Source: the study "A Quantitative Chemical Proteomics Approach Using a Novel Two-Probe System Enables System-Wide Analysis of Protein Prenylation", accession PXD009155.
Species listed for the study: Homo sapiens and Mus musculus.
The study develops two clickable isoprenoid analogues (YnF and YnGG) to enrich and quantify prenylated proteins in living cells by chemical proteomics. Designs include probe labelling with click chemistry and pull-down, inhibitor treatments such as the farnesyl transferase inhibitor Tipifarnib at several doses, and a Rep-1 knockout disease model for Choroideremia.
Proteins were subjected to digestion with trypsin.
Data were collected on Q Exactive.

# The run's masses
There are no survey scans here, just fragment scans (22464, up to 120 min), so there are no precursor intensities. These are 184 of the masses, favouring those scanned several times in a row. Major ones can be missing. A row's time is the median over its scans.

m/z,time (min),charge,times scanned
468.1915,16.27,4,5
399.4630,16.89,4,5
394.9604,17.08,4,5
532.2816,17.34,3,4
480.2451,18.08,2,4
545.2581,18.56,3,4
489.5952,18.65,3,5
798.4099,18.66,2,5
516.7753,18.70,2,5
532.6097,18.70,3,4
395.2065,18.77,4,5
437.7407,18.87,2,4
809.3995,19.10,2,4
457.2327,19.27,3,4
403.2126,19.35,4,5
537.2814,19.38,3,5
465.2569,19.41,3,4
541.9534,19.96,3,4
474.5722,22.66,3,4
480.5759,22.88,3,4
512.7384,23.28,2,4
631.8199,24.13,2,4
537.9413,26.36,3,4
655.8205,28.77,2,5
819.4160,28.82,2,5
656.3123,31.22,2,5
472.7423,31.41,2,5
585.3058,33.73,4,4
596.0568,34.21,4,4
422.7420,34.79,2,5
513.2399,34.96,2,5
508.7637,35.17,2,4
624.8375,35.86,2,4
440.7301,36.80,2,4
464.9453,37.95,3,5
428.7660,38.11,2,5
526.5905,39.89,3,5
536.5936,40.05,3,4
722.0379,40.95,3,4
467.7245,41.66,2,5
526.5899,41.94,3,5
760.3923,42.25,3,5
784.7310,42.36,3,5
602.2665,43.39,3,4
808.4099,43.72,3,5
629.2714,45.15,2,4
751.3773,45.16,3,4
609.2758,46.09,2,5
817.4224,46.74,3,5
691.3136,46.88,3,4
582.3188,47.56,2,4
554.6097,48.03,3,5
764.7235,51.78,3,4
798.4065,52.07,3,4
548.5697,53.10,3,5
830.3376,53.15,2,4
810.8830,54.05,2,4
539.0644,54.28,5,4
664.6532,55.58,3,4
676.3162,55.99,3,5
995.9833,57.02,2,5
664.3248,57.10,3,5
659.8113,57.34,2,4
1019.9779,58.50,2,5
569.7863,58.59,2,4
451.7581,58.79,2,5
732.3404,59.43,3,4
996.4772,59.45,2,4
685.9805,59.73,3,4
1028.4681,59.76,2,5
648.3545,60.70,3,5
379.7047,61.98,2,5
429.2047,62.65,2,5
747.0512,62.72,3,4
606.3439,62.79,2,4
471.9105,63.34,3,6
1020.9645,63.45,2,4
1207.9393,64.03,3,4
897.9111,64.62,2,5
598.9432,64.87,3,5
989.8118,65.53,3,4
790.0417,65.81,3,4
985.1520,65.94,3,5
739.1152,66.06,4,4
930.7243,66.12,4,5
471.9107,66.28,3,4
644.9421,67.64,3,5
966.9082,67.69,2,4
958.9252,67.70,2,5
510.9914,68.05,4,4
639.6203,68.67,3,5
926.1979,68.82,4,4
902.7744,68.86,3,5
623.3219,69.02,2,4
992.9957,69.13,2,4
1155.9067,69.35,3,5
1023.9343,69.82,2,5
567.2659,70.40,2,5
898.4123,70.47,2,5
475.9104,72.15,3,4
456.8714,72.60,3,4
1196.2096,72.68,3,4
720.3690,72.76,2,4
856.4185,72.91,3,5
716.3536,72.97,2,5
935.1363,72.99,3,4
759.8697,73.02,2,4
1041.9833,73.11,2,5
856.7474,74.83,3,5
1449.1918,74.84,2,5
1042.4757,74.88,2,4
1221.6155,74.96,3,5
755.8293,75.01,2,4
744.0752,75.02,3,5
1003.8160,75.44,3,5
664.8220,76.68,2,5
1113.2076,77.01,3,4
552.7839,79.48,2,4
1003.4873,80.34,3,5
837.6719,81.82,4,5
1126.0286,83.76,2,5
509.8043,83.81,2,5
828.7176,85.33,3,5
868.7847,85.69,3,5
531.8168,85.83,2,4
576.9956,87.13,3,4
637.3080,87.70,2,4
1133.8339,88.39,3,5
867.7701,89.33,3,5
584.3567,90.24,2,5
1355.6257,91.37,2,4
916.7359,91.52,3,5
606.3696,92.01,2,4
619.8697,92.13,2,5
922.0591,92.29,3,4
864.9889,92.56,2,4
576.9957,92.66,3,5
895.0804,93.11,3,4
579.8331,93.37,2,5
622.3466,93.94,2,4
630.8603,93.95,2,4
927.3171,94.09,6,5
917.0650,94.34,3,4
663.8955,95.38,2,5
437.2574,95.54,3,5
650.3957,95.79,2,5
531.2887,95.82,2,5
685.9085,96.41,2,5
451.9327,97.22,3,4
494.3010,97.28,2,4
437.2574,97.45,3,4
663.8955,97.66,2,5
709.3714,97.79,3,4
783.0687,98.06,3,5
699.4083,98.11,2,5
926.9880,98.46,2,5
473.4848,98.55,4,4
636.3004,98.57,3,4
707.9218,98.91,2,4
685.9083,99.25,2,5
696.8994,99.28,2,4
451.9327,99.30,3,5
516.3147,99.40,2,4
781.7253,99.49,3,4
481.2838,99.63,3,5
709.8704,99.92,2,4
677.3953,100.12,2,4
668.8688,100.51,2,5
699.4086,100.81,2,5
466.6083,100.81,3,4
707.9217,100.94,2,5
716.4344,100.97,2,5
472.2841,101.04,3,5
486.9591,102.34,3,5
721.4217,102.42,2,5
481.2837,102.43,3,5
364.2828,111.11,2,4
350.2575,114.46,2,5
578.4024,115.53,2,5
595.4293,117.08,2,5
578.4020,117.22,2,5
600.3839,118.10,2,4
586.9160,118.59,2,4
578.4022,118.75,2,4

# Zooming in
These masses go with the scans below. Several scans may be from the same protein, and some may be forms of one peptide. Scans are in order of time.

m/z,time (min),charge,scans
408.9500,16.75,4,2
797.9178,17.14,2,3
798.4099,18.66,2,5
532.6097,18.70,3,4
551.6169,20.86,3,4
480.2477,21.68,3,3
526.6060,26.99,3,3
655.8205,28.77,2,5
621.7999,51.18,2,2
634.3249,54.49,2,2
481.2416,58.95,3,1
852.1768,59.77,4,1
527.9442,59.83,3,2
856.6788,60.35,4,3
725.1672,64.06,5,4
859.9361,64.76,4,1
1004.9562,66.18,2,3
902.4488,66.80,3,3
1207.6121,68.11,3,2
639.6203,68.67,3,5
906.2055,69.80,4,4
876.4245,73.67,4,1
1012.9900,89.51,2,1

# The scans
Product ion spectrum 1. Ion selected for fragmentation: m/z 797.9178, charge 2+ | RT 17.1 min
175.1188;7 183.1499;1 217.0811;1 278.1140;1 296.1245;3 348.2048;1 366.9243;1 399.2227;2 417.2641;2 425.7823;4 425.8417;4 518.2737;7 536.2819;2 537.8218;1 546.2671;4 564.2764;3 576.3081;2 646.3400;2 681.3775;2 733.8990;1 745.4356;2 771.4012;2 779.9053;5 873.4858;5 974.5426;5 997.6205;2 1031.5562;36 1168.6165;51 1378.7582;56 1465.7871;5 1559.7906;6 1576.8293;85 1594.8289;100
Peak annotations:
| m/z | ion |
|---|---|
| 175.1188 | y1 |
| 417.2641 | y3 |
| 745.4356 | y6 |
| 873.4858 | y7 |
| 974.5426 | y8 |
| 1031.5562 | y9 |
| 1168.6165 | y10 |
| 1378.7582 | y12 |
| 1465.7871 | y13 |
| 217.0811 | b2 |
| 564.2764 | b5 |
| 576.3081 | y10-NH3²⁺ |
| 681.3775 | y12-NH3²⁺ |
| 296.1245 | b3-H2O |
| 546.2671 | b5-H2O |
| 536.2819 | a5 |
| 1594.8289 | precursor |
| 348.2048 | PLH internal |
Best candidate: ESPLHGTQNTINKR
Estimated confidence: secure, 99%
Next best: -

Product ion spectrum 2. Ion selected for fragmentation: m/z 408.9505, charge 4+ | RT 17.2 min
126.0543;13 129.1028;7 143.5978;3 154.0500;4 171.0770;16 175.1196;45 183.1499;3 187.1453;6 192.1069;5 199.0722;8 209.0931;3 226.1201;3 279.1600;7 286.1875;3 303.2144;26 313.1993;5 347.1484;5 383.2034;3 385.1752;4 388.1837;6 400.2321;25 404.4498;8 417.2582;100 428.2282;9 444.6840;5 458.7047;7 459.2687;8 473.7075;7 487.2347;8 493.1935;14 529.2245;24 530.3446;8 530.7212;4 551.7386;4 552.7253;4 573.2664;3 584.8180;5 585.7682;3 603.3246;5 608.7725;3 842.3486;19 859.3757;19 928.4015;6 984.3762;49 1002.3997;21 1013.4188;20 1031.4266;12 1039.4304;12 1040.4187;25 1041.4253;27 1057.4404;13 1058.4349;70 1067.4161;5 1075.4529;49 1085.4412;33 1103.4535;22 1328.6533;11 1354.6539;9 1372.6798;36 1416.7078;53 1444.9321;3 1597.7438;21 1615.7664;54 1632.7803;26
Peak annotations:
| m/z | ion |
|---|---|
| 175.1196 | y1 |
| 303.2144 | y2 |
| 417.2582 | y3 |
| 530.3446 | y4 |
| 584.8180 | y10²⁺ |
| 444.6840 | b8²⁺ |
| 1002.3997 | b9 |
| 1103.4535 | b10 |
| 608.7725 | b11²⁺ |
| 286.1875 | y2-NH3 |
| 143.5978 | y2-NH3²⁺ |
| 400.2321 | y3-NH3 |
| 984.3762 | b9-H2O |
| 493.1935 | b9-NH3²⁺ |
| 1085.4412 | b10-H2O |
| 1075.4529 | a10 |
| 404.4498 | precursor-H2O⁴⁺ |
| 1632.7803 | precursor |
Best candidate: ESPLHGTQNTINKR, carrying a calcium ion in place of two protons (+37.947 Da) at an undetermined site
Estimated confidence: probable, 90%
Next best: -

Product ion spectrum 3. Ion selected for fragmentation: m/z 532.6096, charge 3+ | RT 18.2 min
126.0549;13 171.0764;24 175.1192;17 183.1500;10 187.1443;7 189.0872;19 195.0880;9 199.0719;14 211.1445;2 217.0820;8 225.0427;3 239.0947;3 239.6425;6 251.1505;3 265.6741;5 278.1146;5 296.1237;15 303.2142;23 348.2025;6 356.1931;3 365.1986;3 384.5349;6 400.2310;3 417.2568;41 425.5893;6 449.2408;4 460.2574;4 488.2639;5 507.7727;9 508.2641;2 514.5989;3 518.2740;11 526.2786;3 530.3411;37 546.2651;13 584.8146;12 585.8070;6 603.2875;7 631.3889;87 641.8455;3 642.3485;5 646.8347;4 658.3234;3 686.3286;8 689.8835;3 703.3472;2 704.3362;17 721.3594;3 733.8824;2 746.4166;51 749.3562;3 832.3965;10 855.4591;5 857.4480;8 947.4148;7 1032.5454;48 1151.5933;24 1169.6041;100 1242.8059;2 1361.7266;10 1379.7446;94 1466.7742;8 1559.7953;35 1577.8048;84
Against scan 1, the neutral mass is about 0.99 Da heavier. Recurring here: that scan's b2, y1 and y3. Shifted by that mass: that scan's y6 to 746.4166, y9 to 1032.5454, y10 to 1169.6041, y12 to 1379.7446, y13 to 1466.7742.
Peak annotations:
| m/z | ion |
|---|---|
| 175.1192 | y1 |
| 303.2142 | y2 |
| 417.2568 | y3 |
| 530.3411 | y4 |
| 265.6741 | y4²⁺ |
| 631.3889 | y5 |
| 746.4166 | y6 |
| 488.2639 | y8²⁺ |
| 1032.5454 | y9 |
| 1169.6041 | y10 |
| 641.8455 | y11²⁺ |
| 1379.7446 | y12 |
| 1466.7742 | y13 |
| 733.8824 | y13²⁺ |
| 217.0820 | b2 |
| 400.2310 | y3-NH3 |
| 365.1986 | y6-NH3²⁺ |
| 857.4480 | y7-NH3 |
| 507.7727 | y9-H2O²⁺ |
| 508.2641 | y9-NH3²⁺ |
| 1151.5933 | y10-H2O |
| 1361.7266 | y12-H2O |
| 199.0719 | b2-H2O |
| 296.1237 | b3-H2O |
| 546.2651 | b5-H2O |
| 603.2875 | b6-H2O |
| 704.3362 | b7-H2O |
| 832.3965 | b8-H2O |
| 947.4148 | b9-H2O |
| 189.0872 | a2 |
| 183.1500 | PL-CO internal |
| 195.0880 | HG internal |
| 211.1445 | PL internal |
| 251.1505 | LH internal |
| 348.2025 | PLH internal |
Best candidate: ESPLHGTQN[Deamidated]TINKR
Estimated confidence: secure, 99%
Next best: -

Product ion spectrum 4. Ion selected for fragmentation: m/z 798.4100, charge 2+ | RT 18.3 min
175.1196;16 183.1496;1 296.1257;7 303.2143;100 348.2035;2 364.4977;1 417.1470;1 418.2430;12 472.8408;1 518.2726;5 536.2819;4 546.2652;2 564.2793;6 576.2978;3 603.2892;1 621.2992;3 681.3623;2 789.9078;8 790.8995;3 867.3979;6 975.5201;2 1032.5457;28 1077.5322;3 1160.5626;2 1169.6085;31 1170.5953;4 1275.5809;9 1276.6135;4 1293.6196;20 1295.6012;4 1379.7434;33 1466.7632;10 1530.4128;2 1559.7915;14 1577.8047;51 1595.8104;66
Same neutral mass as scan 3, in a different charge state and at about the same time. A modification may sit on another residue here, which would move the fragments between the two sites. Recurring here: that scan's y1, y2, y9, y10, y12 and y13.
Peak annotations:
| m/z | ion |
|---|---|
| 175.1196 | y1 |
| 303.2143 | y2 |
| 418.2430 | y3 |
| 975.5201 | y8 |
| 1032.5457 | y9 |
| 1169.6085 | y10 |
| 1379.7434 | y12 |
| 1466.7632 | y13 |
| 564.2793 | b5 |
| 621.2992 | b6 |
| 1293.6196 | b12 |
| 576.2978 | y10-H2O²⁺ |
| 681.3623 | y12-H2O²⁺ |
| 296.1257 | b3-H2O |
| 546.2652 | b5-H2O |
| 603.2892 | b6-H2O |
| 1160.5626 | b11-H2O |
| 536.2819 | a5 |
| 789.9078 | precursor-NH3²⁺ |
| 1595.8104 | precursor |
| 348.2035 | PLH internal |
Best candidate: ESPLHGTQNTIN[Deamidated]KR
Estimated confidence: secure, 99%
Next best: -

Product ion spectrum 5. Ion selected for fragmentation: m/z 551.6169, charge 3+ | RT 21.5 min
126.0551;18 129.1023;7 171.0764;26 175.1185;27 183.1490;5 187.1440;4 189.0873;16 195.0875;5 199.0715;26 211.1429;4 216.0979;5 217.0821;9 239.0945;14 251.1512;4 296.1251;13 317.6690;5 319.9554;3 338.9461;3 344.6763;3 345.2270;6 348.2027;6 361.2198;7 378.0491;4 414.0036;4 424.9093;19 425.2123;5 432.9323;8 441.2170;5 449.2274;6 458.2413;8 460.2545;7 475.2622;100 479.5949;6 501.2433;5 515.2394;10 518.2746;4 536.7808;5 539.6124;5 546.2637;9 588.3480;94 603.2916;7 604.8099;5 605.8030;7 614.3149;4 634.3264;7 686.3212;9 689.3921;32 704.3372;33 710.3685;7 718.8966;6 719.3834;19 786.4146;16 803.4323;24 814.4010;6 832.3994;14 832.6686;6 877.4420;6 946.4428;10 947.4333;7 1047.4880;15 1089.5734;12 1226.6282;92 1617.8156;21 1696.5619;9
Against scan 1, this peptide measures about 58.01 Da heavier. Shared peaks include scan 1's b2 and y1. Moved by the same mass: scan 1's y3 to 475.2622, y6 to 803.4323, y9 to 1089.5734, y10 to 1226.6282.
Peak annotations:
| m/z | ion |
|---|---|
| 175.1185 | y1 |
| 361.2198 | y2 |
| 475.2622 | y3 |
| 588.3480 | y4 |
| 689.3921 | y5 |
| 803.4323 | y6 |
| 1089.5734 | y9 |
| 1226.6282 | y10 |
| 718.8966 | y12²⁺ |
| 479.5949 | y12³⁺ |
| 217.0821 | b2 |
| 458.2413 | y3-NH3 |
| 786.4146 | y6-NH3 |
| 536.7808 | y9-NH3²⁺ |
| 604.8099 | y10-H2O²⁺ |
| 710.3685 | y12-NH3²⁺ |
| 199.0715 | b2-H2O |
| 296.1251 | b3-H2O |
| 546.2637 | b5-H2O |
| 603.2916 | b6-H2O |
| 704.3372 | b7-H2O |
| 832.3994 | b8-H2O |
| 946.4428 | b9-H2O |
| 947.4333 | b9-NH3 |
| 1047.4880 | b10-H2O |
| 189.0873 | a2 |
| 183.1490 | PL-CO internal |
| 195.0875 | HG internal |
| 211.1429 | PL internal |
| 216.0979 | NT internal |
| 251.1512 | LH internal |
| 348.2027 | PLH internal |
Best candidate: ESPLHGTQNTINK[Carboxymethyl]R
Estimated confidence: favoured, 75%
Next best: -

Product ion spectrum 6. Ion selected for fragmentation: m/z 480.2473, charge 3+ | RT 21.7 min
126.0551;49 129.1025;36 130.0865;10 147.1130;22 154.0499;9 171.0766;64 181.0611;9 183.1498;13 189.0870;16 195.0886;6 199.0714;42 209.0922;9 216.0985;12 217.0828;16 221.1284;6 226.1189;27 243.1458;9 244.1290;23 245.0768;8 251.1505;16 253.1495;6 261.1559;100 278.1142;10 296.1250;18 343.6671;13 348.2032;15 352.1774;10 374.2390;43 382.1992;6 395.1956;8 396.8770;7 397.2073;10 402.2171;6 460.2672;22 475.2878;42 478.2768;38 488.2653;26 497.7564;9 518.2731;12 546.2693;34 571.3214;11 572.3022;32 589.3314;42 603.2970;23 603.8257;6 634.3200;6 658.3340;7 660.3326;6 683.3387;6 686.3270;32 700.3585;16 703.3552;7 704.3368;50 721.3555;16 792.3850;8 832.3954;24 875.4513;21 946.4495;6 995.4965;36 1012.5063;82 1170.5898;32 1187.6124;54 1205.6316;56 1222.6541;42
Against scan 1, the neutral mass is about 156.10 Da lighter. The peaks in common include scan 1's b2. Moved by the same mass: that scan's y3 to 261.1559 (y2 here), y6 to 589.3314 (y5 here), y9 to 875.4513 (y8 here), y12 to 1222.6541 (y11 here).
Peak annotations:
| m/z | ion |
|---|---|
| 147.1130 | y1 |
| 261.1559 | y2 |
| 374.2390 | y3 |
| 475.2878 | y4 |
| 589.3314 | y5 |
| 875.4513 | y8 |
| 1222.6541 | y11 |
| 217.0828 | b2 |
| 129.1025 | y1-H2O |
| 130.0865 | y1-NH3 |
| 243.1458 | y2-H2O |
| 244.1290 | y2-NH3 |
| 571.3214 | y5-H2O |
| 572.3022 | y5-NH3 |
| 700.3585 | y6-NH3 |
| 995.4965 | y9-NH3 |
| 497.7564 | y9-H2O²⁺ |
| 1205.6316 | y11-NH3 |
| 199.0714 | b2-H2O |
| 296.1250 | b3-H2O |
| 546.2693 | b5-H2O |
| 704.3368 | b7-H2O |
| 832.3954 | b8-H2O |
| 189.0870 | a2 |
| 195.0886 | HG internal |
| 216.0985 | NT internal |
| 251.1505 | LH internal |
| 348.2032 | PLH internal |
Best candidate: ESPLHGTQNTINK
Estimated confidence: secure, 99%
Next best: -

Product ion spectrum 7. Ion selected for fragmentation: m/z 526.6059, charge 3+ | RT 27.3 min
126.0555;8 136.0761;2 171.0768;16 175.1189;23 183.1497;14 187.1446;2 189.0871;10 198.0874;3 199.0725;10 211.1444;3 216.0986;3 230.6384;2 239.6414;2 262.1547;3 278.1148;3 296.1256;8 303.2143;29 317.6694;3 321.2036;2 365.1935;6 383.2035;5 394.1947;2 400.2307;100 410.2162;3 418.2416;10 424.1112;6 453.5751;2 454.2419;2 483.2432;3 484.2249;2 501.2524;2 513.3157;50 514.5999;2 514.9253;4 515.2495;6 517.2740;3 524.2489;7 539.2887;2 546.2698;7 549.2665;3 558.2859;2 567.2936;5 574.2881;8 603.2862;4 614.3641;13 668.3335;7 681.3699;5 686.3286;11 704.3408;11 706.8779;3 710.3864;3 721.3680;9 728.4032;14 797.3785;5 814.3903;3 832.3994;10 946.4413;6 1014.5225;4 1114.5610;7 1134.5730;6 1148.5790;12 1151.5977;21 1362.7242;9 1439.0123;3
Peak annotations:
| m/z | ion |
|---|---|
| 175.1189 | y1 |
| 303.2143 | y2 |
| 400.2307 | y3 |
| 513.3157 | y4 |
| 614.3641 | y5 |
| 728.4032 | y6 |
| 1014.5225 | y9 |
| 1151.5977 | y10 |
| 681.3699 | y12²⁺ |
| 383.2035 | y3-NH3 |
| 1134.5730 | y10-NH3 |
| 567.2936 | y10-H2O²⁺ |
| 199.0725 | b2-H2O |
| 296.1256 | b3-H2O |
| 546.2698 | b5-H2O |
| 603.2862 | b6-H2O |
| 704.3408 | b7-H2O |
| 832.3994 | b8-H2O |
| 946.4413 | b9-H2O |
| 524.2489 | b10-H2O²⁺ |
| 189.0871 | a2 |
| 183.1497 | PL-CO internal |
| 198.0874 | NT-H2O internal |
| 211.1444 | PL internal |
| 216.0986 | NT internal |
Best candidate: ESPLHGTQNTIN[Ammonia-loss]KR
Estimated confidence: uncertain, 40%
Next best: -

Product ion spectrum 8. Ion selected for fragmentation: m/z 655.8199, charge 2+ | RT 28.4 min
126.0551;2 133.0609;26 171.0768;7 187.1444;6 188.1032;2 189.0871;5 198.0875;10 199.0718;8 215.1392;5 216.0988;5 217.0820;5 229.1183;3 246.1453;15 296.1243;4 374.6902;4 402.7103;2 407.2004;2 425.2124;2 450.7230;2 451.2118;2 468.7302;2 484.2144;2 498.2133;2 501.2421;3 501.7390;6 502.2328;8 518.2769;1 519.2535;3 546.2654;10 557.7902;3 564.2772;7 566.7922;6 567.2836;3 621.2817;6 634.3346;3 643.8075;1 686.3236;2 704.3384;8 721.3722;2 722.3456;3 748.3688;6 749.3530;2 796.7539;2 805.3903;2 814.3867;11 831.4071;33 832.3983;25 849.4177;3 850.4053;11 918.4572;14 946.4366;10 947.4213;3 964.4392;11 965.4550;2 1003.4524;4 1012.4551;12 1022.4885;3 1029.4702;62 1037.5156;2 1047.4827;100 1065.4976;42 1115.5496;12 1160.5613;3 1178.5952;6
Compared with scan 6, this peptide measures about 128.09 Da lighter. Recurring here: that scan's b2. Shifted by that mass: scan 6's y2 to 133.0609 (y1 here), y3 to 246.1453 (y2 here).
Peak annotations:
| m/z | ion |
|---|---|
| 133.0609 | y1 |
| 246.1453 | y2 |
| 217.0820 | b2 |
| 564.2772 | b5 |
| 722.3456 | b7 |
| 850.4053 | b8 |
| 1065.4976 | b10 |
| 229.1183 | y2-NH3 |
| 199.0718 | b2-H2O |
| 296.1243 | b3-H2O |
| 546.2654 | b5-H2O |
| 704.3384 | b7-H2O |
| 832.3983 | b8-H2O |
| 946.4366 | b9-H2O |
| 947.4213 | b9-NH3 |
| 1047.4827 | b10-H2O |
| 1160.5613 | b11-H2O |
| 189.0871 | a2 |
| 187.1444 | TI-CO internal |
| 188.1032 | NT-CO internal |
| 198.0875 | NT-H2O internal |
| 215.1392 | TI internal |
| 216.0988 | NT internal |
| 634.3346 | PLHGTQ internal |
Best candidate: ESPLHGTQNTIN
Estimated confidence: secure, 99%
Next best: -

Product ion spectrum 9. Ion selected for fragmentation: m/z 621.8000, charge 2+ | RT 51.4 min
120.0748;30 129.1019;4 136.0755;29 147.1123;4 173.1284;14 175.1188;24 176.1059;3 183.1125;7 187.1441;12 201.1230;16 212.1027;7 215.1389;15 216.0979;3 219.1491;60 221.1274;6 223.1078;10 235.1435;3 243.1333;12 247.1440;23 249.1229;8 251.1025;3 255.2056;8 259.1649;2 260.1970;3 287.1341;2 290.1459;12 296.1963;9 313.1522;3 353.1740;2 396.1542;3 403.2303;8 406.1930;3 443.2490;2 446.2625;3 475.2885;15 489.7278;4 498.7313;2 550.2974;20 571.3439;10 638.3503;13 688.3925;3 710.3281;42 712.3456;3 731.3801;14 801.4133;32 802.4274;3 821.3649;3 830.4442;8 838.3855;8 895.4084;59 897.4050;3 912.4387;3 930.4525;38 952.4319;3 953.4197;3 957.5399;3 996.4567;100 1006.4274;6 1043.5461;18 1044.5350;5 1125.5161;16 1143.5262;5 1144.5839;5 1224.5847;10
Peak annotations:
| m/z | ion |
|---|---|
| 175.1188 | y1 |
| 290.1459 | y2 |
| 403.2303 | y3 |
| 550.2974 | y4 |
| 710.3281 | y5 |
| 838.3855 | y6 |
| 895.4084 | y7 |
| 996.4567 | y8 |
| 498.7313 | y8²⁺ |
| 1143.5262 | y9 |
| 247.1440 | b2 |
| 821.3649 | y6-NH3 |
| 489.7278 | y8-H2O²⁺ |
| 1125.5161 | y9-H2O |
| 219.1491 | a2 |
| 221.1274 | FT-CO internal |
| 249.1229 | FT internal |
| 287.1341 | TGQ internal |
Best candidate: VFTGQC[Carbamidomethyl]FIDR
Estimated confidence: secure, 99%
Next best: -

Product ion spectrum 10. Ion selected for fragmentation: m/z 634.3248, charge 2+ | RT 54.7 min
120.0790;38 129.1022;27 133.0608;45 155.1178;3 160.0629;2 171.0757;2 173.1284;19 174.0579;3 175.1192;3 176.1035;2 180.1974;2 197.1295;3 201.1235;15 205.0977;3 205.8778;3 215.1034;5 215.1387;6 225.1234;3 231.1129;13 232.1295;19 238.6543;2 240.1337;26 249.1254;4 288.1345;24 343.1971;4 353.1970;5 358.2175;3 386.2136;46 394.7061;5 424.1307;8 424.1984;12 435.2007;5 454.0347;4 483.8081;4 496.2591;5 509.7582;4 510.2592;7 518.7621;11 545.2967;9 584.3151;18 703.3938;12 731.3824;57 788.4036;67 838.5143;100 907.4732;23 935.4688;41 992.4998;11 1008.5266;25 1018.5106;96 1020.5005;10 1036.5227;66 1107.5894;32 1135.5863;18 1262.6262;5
Peak annotations:
| m/z | ion |
|---|---|
| 133.0608 | y1 |
| 232.1295 | y2 |
| 386.2136 | b3 |
| 584.3151 | b5 |
| 731.3824 | b6 |
| 788.4036 | b7 |
| 394.7061 | b7²⁺ |
| 935.4688 | b8 |
| 1036.5227 | b9 |
| 518.7621 | b9²⁺ |
| 1135.5863 | b10 |
| 215.1034 | y2-NH3 |
| 1018.5106 | b9-H2O |
| 509.7582 | b9-H2O²⁺ |
| 358.2175 | a3 |
| 907.4732 | a8 |
| 1008.5266 | a9 |
| 1107.5894 | a10 |
| 173.1284 | TV-CO internal |
| 201.1235 | TV internal |
| 205.0977 | FG internal |
| 231.1129 | TF-H2O internal |
| 249.1254 | TF internal |
| 120.0790 | immonium F |
Best candidate: RTQPTFGFTVN
Estimated confidence: secure, 99%
Next best: -

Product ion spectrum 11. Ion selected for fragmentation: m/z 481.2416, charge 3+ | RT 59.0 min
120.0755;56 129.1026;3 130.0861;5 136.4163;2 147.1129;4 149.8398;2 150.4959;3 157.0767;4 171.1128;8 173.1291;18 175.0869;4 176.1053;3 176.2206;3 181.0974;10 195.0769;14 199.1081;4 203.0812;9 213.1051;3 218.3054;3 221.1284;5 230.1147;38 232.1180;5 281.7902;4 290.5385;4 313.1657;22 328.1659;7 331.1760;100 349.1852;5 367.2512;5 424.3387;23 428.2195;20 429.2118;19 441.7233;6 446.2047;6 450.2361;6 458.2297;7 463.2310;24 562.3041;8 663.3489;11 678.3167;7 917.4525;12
Peak annotations:
| m/z | ion |
|---|---|
| 147.1129 | y1 |
| 349.1852 | y2 |
| 463.2310 | y3 |
| 232.1180 | y3²⁺ |
| 562.3041 | y4 |
| 663.3489 | y5 |
| 230.1147 | b2 |
| 428.2195 | b4 |
| 129.1026 | y1-H2O |
| 130.0861 | y1-NH3 |
| 331.1760 | y2-H2O |
| 446.2047 | y3-NH3 |
Best candidate: TQPTFGFTVNW[Oxidation]K
Estimated confidence: probable, 90%
Next best: -

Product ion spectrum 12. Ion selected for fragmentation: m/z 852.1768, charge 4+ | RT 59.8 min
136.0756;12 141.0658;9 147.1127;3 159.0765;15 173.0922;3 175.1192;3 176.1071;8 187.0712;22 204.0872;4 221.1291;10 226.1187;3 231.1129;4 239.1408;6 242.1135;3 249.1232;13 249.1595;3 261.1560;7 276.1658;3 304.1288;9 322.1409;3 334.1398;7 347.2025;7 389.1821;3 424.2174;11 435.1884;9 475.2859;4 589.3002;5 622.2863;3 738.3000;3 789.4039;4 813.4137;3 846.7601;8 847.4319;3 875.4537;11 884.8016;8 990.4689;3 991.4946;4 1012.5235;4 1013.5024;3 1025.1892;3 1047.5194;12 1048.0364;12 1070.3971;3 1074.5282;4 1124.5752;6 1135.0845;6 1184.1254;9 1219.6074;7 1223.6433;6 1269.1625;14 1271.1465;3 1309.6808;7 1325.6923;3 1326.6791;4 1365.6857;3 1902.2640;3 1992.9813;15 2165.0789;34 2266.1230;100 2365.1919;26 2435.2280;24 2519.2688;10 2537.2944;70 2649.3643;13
Against scan 6, the neutral mass is about 1966.96 Da heavier. Recurring here: that scan's y1, y2, y4 and y8.
Peak annotations:
| m/z | ion |
|---|---|
| 147.1127 | y1 |
| 261.1560 | y2 |
| 475.2859 | y4 |
| 875.4537 | y8 |
| 1012.5235 | y9 |
| 1309.6808 | y12 |
| 1992.9813 | y18 |
| 1047.5194 | y19²⁺ |
| 2165.0789 | y20 |
| 2266.1230 | y21 |
| 2365.1919 | y22 |
| 2537.2944 | y24 |
| 1269.1625 | y24²⁺ |
| 1325.6923 | y25²⁺ |
| 187.0712 | b2 |
| 334.1398 | b3 |
| 435.1884 | b4 |
| 1074.5282 | y20-NH3²⁺ |
| 1124.5752 | y21-H2O²⁺ |
| 2519.2688 | y24-H2O |
| 738.3000 | b7-H2O |
| 159.0765 | a2 |
| 173.0922 | TA internal |
| 221.1291 | FT-CO internal |
| 231.1129 | FT-H2O internal |
| 249.1232 | FT internal |
| 304.1288 | GTY-H2O internal |
| 322.1409 | GTY internal |
| 136.0756 | immonium Y |
Best candidate: GEFTGTYITAVTATSN[Ammonia-loss]EIKESPLHGTQNTINK
Estimated confidence: favoured, 65%
Next best: -

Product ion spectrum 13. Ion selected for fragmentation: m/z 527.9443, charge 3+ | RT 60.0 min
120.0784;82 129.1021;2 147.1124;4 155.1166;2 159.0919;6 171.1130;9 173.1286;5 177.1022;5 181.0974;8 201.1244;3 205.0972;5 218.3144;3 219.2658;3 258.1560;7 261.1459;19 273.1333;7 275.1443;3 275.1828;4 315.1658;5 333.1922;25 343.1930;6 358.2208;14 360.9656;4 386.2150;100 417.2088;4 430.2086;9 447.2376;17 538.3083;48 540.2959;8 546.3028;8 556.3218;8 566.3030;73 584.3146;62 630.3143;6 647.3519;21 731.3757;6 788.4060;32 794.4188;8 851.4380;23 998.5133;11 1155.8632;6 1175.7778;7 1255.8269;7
Against scan 10, this peptide measures about 314.18 Da heavier. Shared peaks include scan 10's b3, b5 and b7. Shifted by that mass: scan 10's y1 to 447.2376 (y3 here), y2 to 546.3028 (y4 here).
Peak annotations:
| m/z | ion |
|---|---|
| 147.1124 | y1 |
| 333.1922 | y2 |
| 447.2376 | y3 |
| 546.3028 | y4 |
| 647.3519 | y5 |
| 794.4188 | y6 |
| 851.4380 | y7 |
| 998.5133 | y8 |
| 258.1560 | b2 |
| 386.2150 | b3 |
| 584.3146 | b5 |
| 788.4060 | b7 |
| 129.1021 | y1-H2O |
| 430.2086 | y3-NH3 |
| 566.3030 | b5-H2O |
| 358.2208 | a3 |
| 556.3218 | a5 |
| 173.1286 | TV-CO internal |
| 177.1022 | FG-CO internal |
| 201.1244 | TV internal |
| 205.0972 | FG internal |
| 315.1658 | TVN internal |
| 120.0784 | immonium F |
| 159.0919 | immonium W |
Best candidate: RTQPTFGFTVNWK
Estimated confidence: secure, 99%
Next best: -

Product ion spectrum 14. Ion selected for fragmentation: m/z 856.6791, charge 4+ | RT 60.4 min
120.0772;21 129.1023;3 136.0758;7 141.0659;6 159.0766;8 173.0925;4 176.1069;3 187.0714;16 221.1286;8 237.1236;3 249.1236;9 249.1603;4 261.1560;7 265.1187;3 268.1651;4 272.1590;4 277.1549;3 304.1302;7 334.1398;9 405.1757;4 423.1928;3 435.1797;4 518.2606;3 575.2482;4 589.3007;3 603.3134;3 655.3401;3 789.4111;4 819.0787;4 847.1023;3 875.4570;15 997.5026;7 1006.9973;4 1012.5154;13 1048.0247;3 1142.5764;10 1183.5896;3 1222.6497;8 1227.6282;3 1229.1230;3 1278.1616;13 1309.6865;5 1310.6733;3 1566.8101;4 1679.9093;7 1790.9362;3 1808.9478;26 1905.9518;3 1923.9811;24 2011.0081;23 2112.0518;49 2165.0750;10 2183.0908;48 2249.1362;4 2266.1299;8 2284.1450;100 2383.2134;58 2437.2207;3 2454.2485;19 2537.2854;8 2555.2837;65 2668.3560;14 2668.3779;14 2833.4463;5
Against scan 6, the neutral mass is about 1984.97 Da heavier. The peaks in common include that scan's y2, y8 and y11.
Peak annotations:
| m/z | ion |
|---|---|
| 261.1560 | y2 |
| 875.4570 | y8 |
| 1012.5154 | y9 |
| 1222.6497 | y11 |
| 1309.6865 | y12 |
| 655.3401 | y12²⁺ |
| 1566.8101 | y14 |
| 1679.9093 | y15 |
| 1808.9478 | y16 |
| 1923.9811 | y17 |
| 2011.0081 | y18 |
| 2112.0518 | y19 |
| 2183.0908 | y20 |
| 2284.1450 | y21 |
| 1142.5764 | y21²⁺ |
| 2383.2134 | y22 |
| 2454.2485 | y23 |
| 1227.6282 | y23²⁺ |
| 2555.2837 | y24 |
| 1278.1616 | y24²⁺ |
| 2668.3779 | y25 |
| 187.0714 | b2 |
| 334.1398 | b3 |
| 129.1023 | y1-H2O |
| 603.3134 | y11-NH3²⁺ |
| 1790.9362 | y16-H2O |
| 1905.9518 | y17-H2O |
| 997.5026 | y18-NH3²⁺ |
| 1048.0247 | y19-NH3²⁺ |
| 2165.0750 | y20-H2O |
| 2266.1299 | y21-H2O |
| 1183.5896 | y22-NH3²⁺ |
| 2437.2207 | y23-NH3 |
| 2537.2854 | y24-H2O |
| 575.2482 | b6-H2O |
| 159.0766 | a2 |
| 173.0925 | TA internal |
| 221.1286 | FT-CO internal |
| 237.1236 | TY-CO internal |
| 249.1236 | FT internal |
| 249.1603 | YI-CO internal |
| 265.1187 | TY internal |
| 272.1590 | TAV internal |
| 277.1549 | YI internal |
| 136.0758 | immonium Y |
Best candidate: GEFTGTYITAVTATSN[Deamidated]EIKESPLHGTQNTINK
Estimated confidence: probable, 95%
Next best: -

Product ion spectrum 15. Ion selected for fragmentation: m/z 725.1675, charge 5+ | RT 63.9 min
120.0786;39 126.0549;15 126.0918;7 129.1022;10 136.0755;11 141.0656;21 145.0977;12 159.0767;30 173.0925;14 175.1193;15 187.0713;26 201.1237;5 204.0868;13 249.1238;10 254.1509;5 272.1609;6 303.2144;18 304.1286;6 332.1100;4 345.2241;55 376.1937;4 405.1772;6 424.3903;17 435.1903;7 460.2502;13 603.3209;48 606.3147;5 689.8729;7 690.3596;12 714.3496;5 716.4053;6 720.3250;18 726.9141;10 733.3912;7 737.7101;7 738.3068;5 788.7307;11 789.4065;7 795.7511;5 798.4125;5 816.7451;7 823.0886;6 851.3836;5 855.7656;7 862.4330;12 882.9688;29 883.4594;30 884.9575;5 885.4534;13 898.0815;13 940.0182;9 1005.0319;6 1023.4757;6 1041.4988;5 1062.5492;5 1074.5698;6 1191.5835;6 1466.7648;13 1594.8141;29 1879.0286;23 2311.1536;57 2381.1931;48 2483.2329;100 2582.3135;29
Peak annotations:
| m/z | ion |
|---|---|
| 175.1193 | y1 |
| 303.2144 | y2 |
| 689.8729 | y12²⁺ |
| 460.2502 | y12³⁺ |
| 733.3912 | y13²⁺ |
| 1594.8141 | y14 |
| 883.4594 | y15²⁺ |
| 1879.0286 | y16 |
| 940.0182 | y16²⁺ |
| 2381.1931 | y21 |
| 187.0713 | b2 |
| 435.1903 | b4 |
| 1041.4988 | b10 |
| 789.4065 | y14-NH3²⁺ |
| 738.3068 | b7-H2O |
| 851.3836 | b8-H2O |
| 1023.4757 | b10-H2O |
| 159.0767 | a2 |
| 254.1509 | TAV-H2O internal |
| 272.1609 | TAV internal |
| 120.0786 | immonium F |
| 136.0755 | immonium Y |
Best candidate: GEFTGTYITAVTATSNEIK[Carbamyl]ESPLHGTQNTINKR
Estimated confidence: outside chance, 30%
Next best: -

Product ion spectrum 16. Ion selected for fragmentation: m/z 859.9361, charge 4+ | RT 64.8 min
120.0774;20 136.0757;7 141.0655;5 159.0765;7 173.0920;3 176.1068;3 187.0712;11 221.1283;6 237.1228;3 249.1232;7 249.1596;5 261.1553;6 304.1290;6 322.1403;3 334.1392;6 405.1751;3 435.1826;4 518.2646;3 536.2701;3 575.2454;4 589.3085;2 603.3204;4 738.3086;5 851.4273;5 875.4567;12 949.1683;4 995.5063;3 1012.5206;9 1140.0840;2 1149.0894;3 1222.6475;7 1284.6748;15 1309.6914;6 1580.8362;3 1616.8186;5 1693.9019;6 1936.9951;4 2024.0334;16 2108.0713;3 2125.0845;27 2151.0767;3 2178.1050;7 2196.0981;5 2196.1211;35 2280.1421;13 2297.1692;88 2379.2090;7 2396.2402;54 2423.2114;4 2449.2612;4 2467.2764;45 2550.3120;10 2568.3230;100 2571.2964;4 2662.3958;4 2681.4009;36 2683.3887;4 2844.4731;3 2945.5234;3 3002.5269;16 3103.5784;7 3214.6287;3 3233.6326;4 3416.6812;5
Relative to scan 14, the neutral mass is about 13.03 Da heavier. The peaks in common include that scan's b2, b3, y2, y8, y9, y11 and y12. Moved by the same mass: scan 14's y17 to 1936.9951, y18 to 2024.0334, y19 to 2125.0845, y20 to 2196.1211, y21 to 2297.1692.
Peak annotations:
| m/z | ion |
|---|---|
| 261.1553 | y2 |
| 875.4567 | y8 |
| 1012.5206 | y9 |
| 1222.6475 | y11 |
| 1309.6914 | y12 |
| 1580.8362 | y14 |
| 1936.9951 | y17 |
| 2024.0334 | y18 |
| 2125.0845 | y19 |
| 2196.1211 | y20 |
| 2297.1692 | y21 |
| 1149.0894 | y21²⁺ |
| 2396.2402 | y22 |
| 2467.2764 | y23 |
| 2568.3230 | y24 |
| 1284.6748 | y24²⁺ |
| 2681.4009 | y25 |
| 2844.4731 | y26 |
| 2945.5234 | y27 |
| 3002.5269 | y28 |
| 3103.5784 | y29 |
| 187.0712 | b2 |
| 334.1392 | b3 |
| 435.1826 | b4 |
| 603.3204 | y11-NH3²⁺ |
| 2108.0713 | y19-NH3 |
| 2178.1050 | y20-H2O |
| 2280.1421 | y21-NH3 |
| 1140.0840 | y21-H2O²⁺ |
| 2379.2090 | y22-NH3 |
| 2449.2612 | y23-H2O |
| 2550.3120 | y24-H2O |
| 3233.6326 | y30-NH3 |
| 1616.8186 | y30-H2O²⁺ |
| 575.2454 | b6-H2O |
| 738.3086 | b7-H2O |
| 159.0765 | a2 |
| 173.0920 | TA internal |
| 221.1283 | FT-CO internal |
| 249.1232 | FT internal |
| 304.1290 | GTY-H2O internal |
| 322.1403 | GTY internal |
| 136.0757 | immonium Y |
Best candidate: GEFTGTYITAVTATSNEIK[Methyl]ESPLHGTQNTINK
Estimated confidence: favoured, 65%
Next best: GEFTGTYITAVTATSNEIKE[Methyl]SPLHGTQNTINK (outside chance, 25%)
The doubt is over which residue is modified.

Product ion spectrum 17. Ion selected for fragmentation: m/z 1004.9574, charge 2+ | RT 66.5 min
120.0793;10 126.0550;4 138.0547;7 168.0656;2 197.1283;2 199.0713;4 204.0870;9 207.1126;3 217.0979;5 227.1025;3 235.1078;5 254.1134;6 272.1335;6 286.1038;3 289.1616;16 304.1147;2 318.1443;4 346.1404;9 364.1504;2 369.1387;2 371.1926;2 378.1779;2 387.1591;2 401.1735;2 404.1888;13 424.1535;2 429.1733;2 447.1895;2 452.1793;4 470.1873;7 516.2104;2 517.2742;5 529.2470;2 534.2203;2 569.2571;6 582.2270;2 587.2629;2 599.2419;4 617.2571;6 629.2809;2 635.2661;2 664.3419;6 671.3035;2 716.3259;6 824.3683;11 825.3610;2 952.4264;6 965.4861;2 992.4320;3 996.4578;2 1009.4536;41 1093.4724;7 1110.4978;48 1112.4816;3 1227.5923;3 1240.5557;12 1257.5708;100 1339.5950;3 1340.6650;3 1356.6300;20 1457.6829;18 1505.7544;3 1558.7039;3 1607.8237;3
Peak annotations:
| m/z | ion |
|---|---|
| 289.1616 | y2 |
| 404.1888 | y3 |
| 517.2742 | y4 |
| 664.3419 | y5 |
| 824.3683 | y6 |
| 952.4264 | y7 |
| 1009.4536 | y8 |
| 1110.4978 | y9 |
| 1257.5708 | y10 |
| 629.2809 | y10²⁺ |
| 1356.6300 | y11 |
| 1457.6829 | y12 |
| 235.1078 | b2 |
| 364.1504 | b3 |
| 272.1335 | y2-NH3 |
| 387.1591 | y3-NH3 |
| 992.4320 | y8-NH3 |
| 1093.4724 | y9-NH3 |
| 1240.5557 | y10-NH3 |
| 1339.5950 | y11-NH3 |
| 217.0979 | b2-H2O |
| 346.1404 | b3-H2O |
| 534.2203 | b5-H2O |
| 635.2661 | b6-H2O |
| 207.1126 | a2 |
| 996.4578 | precursor-NH3²⁺ |
| 286.1038 | SES-H2O internal |
| 304.1147 | SES internal |
| 120.0793 | immonium F |
Best candidate: FSESTTVFTGQC[Carbamidomethyl]FIDRN
Estimated confidence: secure, 99%
Next best: -

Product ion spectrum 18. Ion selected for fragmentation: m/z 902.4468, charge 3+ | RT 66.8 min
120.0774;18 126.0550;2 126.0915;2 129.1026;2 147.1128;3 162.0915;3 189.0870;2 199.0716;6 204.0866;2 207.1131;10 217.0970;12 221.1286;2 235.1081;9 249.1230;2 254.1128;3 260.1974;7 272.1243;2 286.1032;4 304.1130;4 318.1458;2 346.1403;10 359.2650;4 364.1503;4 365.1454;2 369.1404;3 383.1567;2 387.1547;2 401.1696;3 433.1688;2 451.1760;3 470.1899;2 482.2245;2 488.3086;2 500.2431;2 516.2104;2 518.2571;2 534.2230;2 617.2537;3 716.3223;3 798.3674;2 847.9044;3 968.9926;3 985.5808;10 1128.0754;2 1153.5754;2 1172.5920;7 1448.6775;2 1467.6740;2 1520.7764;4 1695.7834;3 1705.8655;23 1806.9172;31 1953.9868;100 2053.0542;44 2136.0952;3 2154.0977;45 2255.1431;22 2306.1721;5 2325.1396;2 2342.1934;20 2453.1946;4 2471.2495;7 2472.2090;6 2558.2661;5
Compared with scan 17, the neutral mass is about 696.42 Da heavier. The peaks in common include scan 17's b2 and b3. Moved by the same mass: that scan's y2 to 985.5808 (y8 here), y6 to 1520.7764 (y12 here), y8 to 1705.8655 (y14 here), y9 to 1806.9172 (y15 here), y10 to 1953.9868 (y16 here).
Peak annotations:
| m/z | ion |
|---|---|
| 147.1128 | y1 |
| 260.1974 | y2 |
| 359.2650 | y3 |
| 488.3086 | y4 |
| 985.5808 | y8 |
| 1520.7764 | y12 |
| 1705.8655 | y14 |
| 1806.9172 | y15 |
| 1953.9868 | y16 |
| 2053.0542 | y17 |
| 2154.0977 | y18 |
| 2255.1431 | y19 |
| 1128.0754 | y19²⁺ |
| 2342.1934 | y20 |
| 2471.2495 | y21 |
| 2558.2661 | y22 |
| 235.1081 | b2 |
| 364.1503 | b3 |
| 129.1026 | y1-H2O |
| 968.9926 | y16-NH3²⁺ |
| 2136.0952 | y18-H2O |
| 2325.1396 | y20-NH3 |
| 2453.1946 | y21-H2O |
| 217.0970 | b2-H2O |
| 346.1403 | b3-H2O |
| 433.1688 | b4-H2O |
| 534.2230 | b5-H2O |
| 207.1131 | a2 |
| 189.0870 | ST internal |
| 221.1286 | FT-CO internal |
| 249.1230 | FT internal |
| 286.1032 | SES-H2O internal |
| 304.1130 | SES internal |
| 126.0915 | immonium K(ac)-NH3 |
Best candidate: FSESTTVFTGQC[Carbamidomethyl]FIDRNGK[Acetyl]EVLK
Estimated confidence: probable, 85%
Next best: -

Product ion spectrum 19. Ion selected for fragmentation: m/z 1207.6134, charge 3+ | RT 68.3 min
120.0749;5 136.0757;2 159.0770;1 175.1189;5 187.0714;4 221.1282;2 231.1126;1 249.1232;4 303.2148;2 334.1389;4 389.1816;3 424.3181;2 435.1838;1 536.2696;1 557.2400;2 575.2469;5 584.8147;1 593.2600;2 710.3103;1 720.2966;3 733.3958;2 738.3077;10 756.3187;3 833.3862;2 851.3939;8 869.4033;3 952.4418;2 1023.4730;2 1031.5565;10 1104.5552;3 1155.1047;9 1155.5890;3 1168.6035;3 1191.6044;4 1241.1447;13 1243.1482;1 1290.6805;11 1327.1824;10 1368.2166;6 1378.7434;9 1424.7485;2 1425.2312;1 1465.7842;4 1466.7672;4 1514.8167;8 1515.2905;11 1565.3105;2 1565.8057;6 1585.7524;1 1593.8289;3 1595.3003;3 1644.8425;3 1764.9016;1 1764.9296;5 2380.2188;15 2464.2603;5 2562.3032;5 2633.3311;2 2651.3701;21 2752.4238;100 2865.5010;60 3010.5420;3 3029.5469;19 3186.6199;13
Relative to scan 1, the neutral mass is about 2026.00 Da heavier. Recurring here: scan 1's y1, y9, y10, y12 and y13.
Peak annotations:
| m/z | ion |
|---|---|
| 175.1189 | y1 |
| 303.2148 | y2 |
| 1031.5565 | y9 |
| 1168.6035 | y10 |
| 584.8147 | y10²⁺ |
| 1378.7434 | y12 |
| 1465.7842 | y13 |
| 733.3958 | y13²⁺ |
| 1764.9296 | y15 |
| 1155.1047 | y20²⁺ |
| 2380.2188 | y21 |
| 1241.1447 | y22²⁺ |
| 1290.6805 | y23²⁺ |
| 2651.3701 | y24 |
| 2752.4238 | y25 |
| 2865.5010 | y26 |
| 1565.3105 | y28²⁺ |
| 3186.6199 | y29 |
| 1593.8289 | y29²⁺ |
| 187.0714 | b2 |
| 334.1389 | b3 |
| 435.1838 | b4 |
| 593.2600 | b6 |
| 756.3187 | b7 |
| 869.4033 | b8 |
| 2464.2603 | y22-NH3 |
| 2562.3032 | y23-H2O |
| 2633.3311 | y24-H2O |
| 1368.2166 | y25-NH3²⁺ |
| 1424.7485 | y26-NH3²⁺ |
| 3010.5420 | y27-H2O |
| 575.2469 | b6-H2O |
| 738.3077 | b7-H2O |
| 851.3939 | b8-H2O |
| 952.4418 | b9-H2O |
| 1023.4730 | b10-H2O |
| 159.0770 | a2 |
| 221.1282 | FT-CO internal |
| 231.1126 | FT-H2O internal |
| 249.1232 | FT internal |
| 136.0757 | immonium Y |
| 1565.8057 | y28²⁺ isotope |
Best candidate: GEFTGTYITAVTATSNEIK[Acetyl]ESPLHGTQNTINKR
Estimated confidence: probable, 85%
Next best: -

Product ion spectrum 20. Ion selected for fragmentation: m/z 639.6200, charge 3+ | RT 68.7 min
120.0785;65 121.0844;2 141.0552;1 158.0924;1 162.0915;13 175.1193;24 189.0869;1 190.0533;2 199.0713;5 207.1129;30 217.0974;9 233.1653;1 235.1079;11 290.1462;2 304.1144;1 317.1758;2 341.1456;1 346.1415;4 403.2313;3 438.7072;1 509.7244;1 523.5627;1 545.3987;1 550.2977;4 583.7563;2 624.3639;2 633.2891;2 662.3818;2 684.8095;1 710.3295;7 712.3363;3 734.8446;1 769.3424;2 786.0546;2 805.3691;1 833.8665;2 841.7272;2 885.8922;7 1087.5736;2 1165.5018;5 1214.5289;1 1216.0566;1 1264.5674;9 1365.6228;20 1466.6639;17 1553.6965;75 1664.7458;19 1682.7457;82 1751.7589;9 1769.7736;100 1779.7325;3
Peak annotations: no ion series assigned
Best candidate: none found

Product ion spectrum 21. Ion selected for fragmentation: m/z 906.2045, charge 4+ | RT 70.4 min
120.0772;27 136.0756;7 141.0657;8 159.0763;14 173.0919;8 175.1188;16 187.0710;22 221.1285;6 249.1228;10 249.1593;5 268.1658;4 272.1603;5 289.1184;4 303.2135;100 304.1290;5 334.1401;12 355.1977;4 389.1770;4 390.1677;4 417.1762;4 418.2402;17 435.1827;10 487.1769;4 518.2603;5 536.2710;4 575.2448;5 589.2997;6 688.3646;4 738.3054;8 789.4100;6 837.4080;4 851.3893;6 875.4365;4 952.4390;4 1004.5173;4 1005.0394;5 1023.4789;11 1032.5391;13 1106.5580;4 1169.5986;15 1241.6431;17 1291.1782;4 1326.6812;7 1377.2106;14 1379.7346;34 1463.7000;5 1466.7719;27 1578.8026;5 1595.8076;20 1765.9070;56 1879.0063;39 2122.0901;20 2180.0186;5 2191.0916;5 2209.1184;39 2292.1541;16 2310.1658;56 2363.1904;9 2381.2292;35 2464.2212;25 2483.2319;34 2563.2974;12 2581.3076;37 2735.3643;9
Peak annotations:
| m/z | ion |
|---|---|
| 175.1188 | y1 |
| 303.2135 | y2 |
| 1765.9070 | y15 |
| 1879.0063 | y16 |
| 1004.5173 | y17²⁺ |
| 2122.0901 | y18 |
| 2209.1184 | y19 |
| 2310.1658 | y20 |
| 2381.2292 | y21 |
| 1241.6431 | y22²⁺ |
| 2581.3076 | y23 |
| 1291.1782 | y23²⁺ |
| 1326.6812 | y24²⁺ |
| 1377.2106 | y25²⁺ |
| 187.0710 | b2 |
| 334.1401 | b3 |
| 435.1827 | b4 |
| 789.4100 | y14-NH3²⁺ |
| 2191.0916 | y19-H2O |
| 2292.1541 | y20-H2O |
| 2363.1904 | y21-H2O |
| 2464.2212 | y22-H2O |
| 2563.2974 | y23-H2O |
| 2735.3643 | y25-H2O |
| 417.1762 | b4-H2O |
| 575.2448 | b6-H2O |
| 738.3054 | b7-H2O |
| 851.3893 | b8-H2O |
| 952.4390 | b9-H2O |
| 1023.4789 | b10-H2O |
| 159.0763 | a2 |
| 173.0919 | TA internal |
| 221.1285 | FT-CO internal |
| 249.1228 | FT internal |
| 272.1603 | TAV internal |
| 136.0756 | immonium Y |
Best candidate: GEFTGTYITAVTATSNEIK[Carbamyl]ESPLHGTQNTINKR
Estimated confidence: uncertain, 45%
Next best: -

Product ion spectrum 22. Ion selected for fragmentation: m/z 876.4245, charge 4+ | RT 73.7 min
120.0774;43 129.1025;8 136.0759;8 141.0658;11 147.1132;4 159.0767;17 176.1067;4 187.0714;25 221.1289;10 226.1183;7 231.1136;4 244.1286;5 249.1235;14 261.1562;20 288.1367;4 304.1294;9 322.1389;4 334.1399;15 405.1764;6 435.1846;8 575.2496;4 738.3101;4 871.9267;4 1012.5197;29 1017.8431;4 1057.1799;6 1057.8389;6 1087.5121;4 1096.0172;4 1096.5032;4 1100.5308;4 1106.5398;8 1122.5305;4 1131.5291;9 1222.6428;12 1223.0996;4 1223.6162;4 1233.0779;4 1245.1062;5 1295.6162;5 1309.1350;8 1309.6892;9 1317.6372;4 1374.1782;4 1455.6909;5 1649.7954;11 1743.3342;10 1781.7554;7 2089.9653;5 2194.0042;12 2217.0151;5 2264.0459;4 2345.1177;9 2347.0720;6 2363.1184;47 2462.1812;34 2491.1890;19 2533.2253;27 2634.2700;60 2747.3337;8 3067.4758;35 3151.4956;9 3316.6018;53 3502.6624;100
Peak annotations:
| m/z | ion |
|---|---|
| 147.1132 | y1 |
| 261.1562 | y2 |
| 1012.5197 | y9 |
| 1222.6428 | y11 |
| 1309.6892 | y12 |
| 2089.9653 | y18 |
| 1096.0172 | y19²⁺ |
| 1131.5291 | y20²⁺ |
| 2363.1184 | y21 |
| 2462.1812 | y22 |
| 2533.2253 | y23 |
| 2634.2700 | y24 |
| 1317.6372 | y24²⁺ |
| 2747.3337 | y25 |
| 1374.1782 | y25²⁺ |
| 1455.6909 | y26²⁺ |
| 1057.1799 | y29³⁺ |
| 3316.6018 | y30 |
| 187.0714 | b2 |
| 334.1399 | b3 |
| 435.1846 | b4 |
| 2194.0042 | b20 |
| 2491.1890 | b23 |
| 129.1025 | y1-H2O |
| 244.1286 | y2-NH3 |
| 1087.5121 | y19-NH3²⁺ |
| 2345.1177 | y21-H2O |
| 1223.0996 | y22-NH3²⁺ |
| 1309.1350 | y24-NH3²⁺ |
| 3151.4956 | y29-H2O |
| 1649.7954 | y30-H2O²⁺ |
| 575.2496 | b6-H2O |
| 738.3101 | b7-H2O |
| 1122.5305 | b11-H2O |
| 1223.6162 | b12-H2O |
| 159.0767 | a2 |
| 871.9267 | precursor-H2O⁴⁺ |
| 3502.6624 | precursor |
| 221.1289 | FT-CO internal |
| 231.1136 | FT-H2O internal |
| 249.1235 | FT internal |
| 304.1294 | GTY-H2O internal |
| 322.1389 | GTY internal |
| 136.0759 | immonium Y |
Best candidate: GEFTGTYITAVTATS[Phospho]NEIKESPLHGTQNTINK
Estimated confidence: uncertain, 50%
Next best: GEFTGTYITAVTATSNEIKES[Phospho]PLHGTQNTINK (outside chance, 25%); GEFTGTYITAVTAT[Phospho]SNEIKESPLHGTQNTINK (outside chance, 20%)
The doubt is over which residue is modified.

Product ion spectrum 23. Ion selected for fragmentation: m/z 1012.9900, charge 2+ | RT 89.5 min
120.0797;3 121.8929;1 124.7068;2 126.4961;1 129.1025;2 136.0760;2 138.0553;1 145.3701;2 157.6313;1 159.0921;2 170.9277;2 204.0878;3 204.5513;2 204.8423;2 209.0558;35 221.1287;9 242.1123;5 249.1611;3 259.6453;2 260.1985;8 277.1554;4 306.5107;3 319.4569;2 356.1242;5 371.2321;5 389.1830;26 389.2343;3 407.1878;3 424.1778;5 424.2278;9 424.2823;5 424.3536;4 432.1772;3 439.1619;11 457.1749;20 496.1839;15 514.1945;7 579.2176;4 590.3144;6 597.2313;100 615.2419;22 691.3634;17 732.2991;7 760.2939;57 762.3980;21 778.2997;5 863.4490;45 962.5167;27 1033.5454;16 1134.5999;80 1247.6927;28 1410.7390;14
Peak annotations:
| m/z | ion |
|---|---|
| 260.1985 | y2 |
| 389.2343 | y3 |
| 590.3144 | y5 |
| 691.3634 | y6 |
| 762.3980 | y7 |
| 863.4490 | y8 |
| 962.5167 | y9 |
| 1033.5454 | y10 |
| 1134.5999 | y11 |
| 1247.6927 | y12 |
| 1410.7390 | y13 |
| 209.0558 | b2 |
| 356.1242 | b3 |
| 457.1749 | b4 |
| 514.1945 | b5 |
| 615.2419 | b6 |
| 778.2997 | b7 |
| 129.1025 | y1-H2O |
| 371.2321 | y3-H2O |
| 439.1619 | b4-H2O |
| 496.1839 | b5-H2O |
| 597.2313 | b6-H2O |
| 760.2939 | b7-H2O |
| 249.1611 | YI-CO internal |
| 277.1554 | YI internal |
| 120.0797 | immonium F |
| 136.0760 | immonium Y |
Best candidate: GEFTGTYITAVTATSNEIK and a sodium ion in place of a proton (+21.982 Da), position not fixed by the fragments
Estimated confidence: probable, 90%
Next best: -

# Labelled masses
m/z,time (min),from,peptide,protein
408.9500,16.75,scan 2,"ESPLHGTQNTINKR, carrying a calcium ion in place of two protons (+37.947 Da) at an undetermined site","AVD of Gallus gallus, a contaminant"
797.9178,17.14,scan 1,ESPLHGTQNTINKR,"AVD of Gallus gallus, a contaminant"
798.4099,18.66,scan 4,ESPLHGTQNTIN[Deamidated]KR,"AVD of Gallus gallus, a contaminant"
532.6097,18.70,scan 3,ESPLHGTQN[Deamidated]TINKR,"AVD of Gallus gallus, a contaminant"
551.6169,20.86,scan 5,ESPLHGTQNTINK[Carboxymethyl]R (uncertain),"AVD of Gallus gallus, a contaminant, if the peptide is right"
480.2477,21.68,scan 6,ESPLHGTQNTINK,"AVD of Gallus gallus, a contaminant"
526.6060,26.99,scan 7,ESPLHGTQNTIN[Ammonia-loss]KR (only a guess),"AVD of Gallus gallus, a contaminant, if the peptide is right"
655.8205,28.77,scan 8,ESPLHGTQNTIN,"AVD of Gallus gallus, a contaminant"
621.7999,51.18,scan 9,VFTGQC[Carbamidomethyl]FIDR,"AVD of Gallus gallus, a contaminant"
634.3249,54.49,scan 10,RTQPTFGFTVN,"AVD of Gallus gallus, a contaminant"
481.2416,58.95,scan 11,TQPTFGFTVNW[Oxidation]K,"AVD of Gallus gallus, a contaminant"
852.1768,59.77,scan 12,GEFTGTYITAVTATSN[Ammonia-loss]EIKESPLHGTQNTINK (uncertain),"AVD of Gallus gallus, a contaminant, if the peptide is right"
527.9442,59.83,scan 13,RTQPTFGFTVNWK,"AVD of Gallus gallus, a contaminant"
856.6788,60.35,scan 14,GEFTGTYITAVTATSN[Deamidated]EIKESPLHGTQNTINK,"AVD of Gallus gallus, a contaminant"
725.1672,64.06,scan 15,GEFTGTYITAVTATSNEIK[Carbamyl]ESPLHGTQNTINKR (only a guess),"AVD of Gallus gallus, a contaminant, if the peptide is right"
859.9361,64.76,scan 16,GEFTGTYITAVTATSNEIK[Methyl]ESPLHGTQNTINK (site uncertain),"AVD of Gallus gallus, a contaminant"
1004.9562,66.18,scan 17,FSESTTVFTGQC[Carbamidomethyl]FIDRN,"AVD of Gallus gallus, a contaminant"
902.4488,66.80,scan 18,FSESTTVFTGQC[Carbamidomethyl]FIDRNGK[Acetyl]EVLK,"AVD of Gallus gallus, a contaminant"
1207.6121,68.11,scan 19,GEFTGTYITAVTATSNEIK[Acetyl]ESPLHGTQNTINKR,"AVD of Gallus gallus, a contaminant"
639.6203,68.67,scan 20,unknown,-
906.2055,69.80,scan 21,GEFTGTYITAVTATSNEIK[Carbamyl]ESPLHGTQNTINKR (only a guess),"AVD of Gallus gallus, a contaminant, if the peptide is right"
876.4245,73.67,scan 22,GEFTGTYITAVTATS[Phospho]NEIKESPLHGTQNTINK (site uncertain),"AVD of Gallus gallus, a contaminant"
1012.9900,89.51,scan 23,"GEFTGTYITAVTATSNEIK plus a sodium ion in place of a proton (+21.982 Da), site not determined","AVD of Gallus gallus, a contaminant"

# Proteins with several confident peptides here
- Scans 1, 2, 3, 4, 6, 8, 9, 10, 11, 13, 14, 16, 17, 18, 19, 22 and 23: 12 peptides of Avidin (AVD, P02701, Gallus gallus), a common contaminant. These scans cover residues 51-118 of its 152 residues. Scans 5, 7, 12, 15 and 21 may belong here too.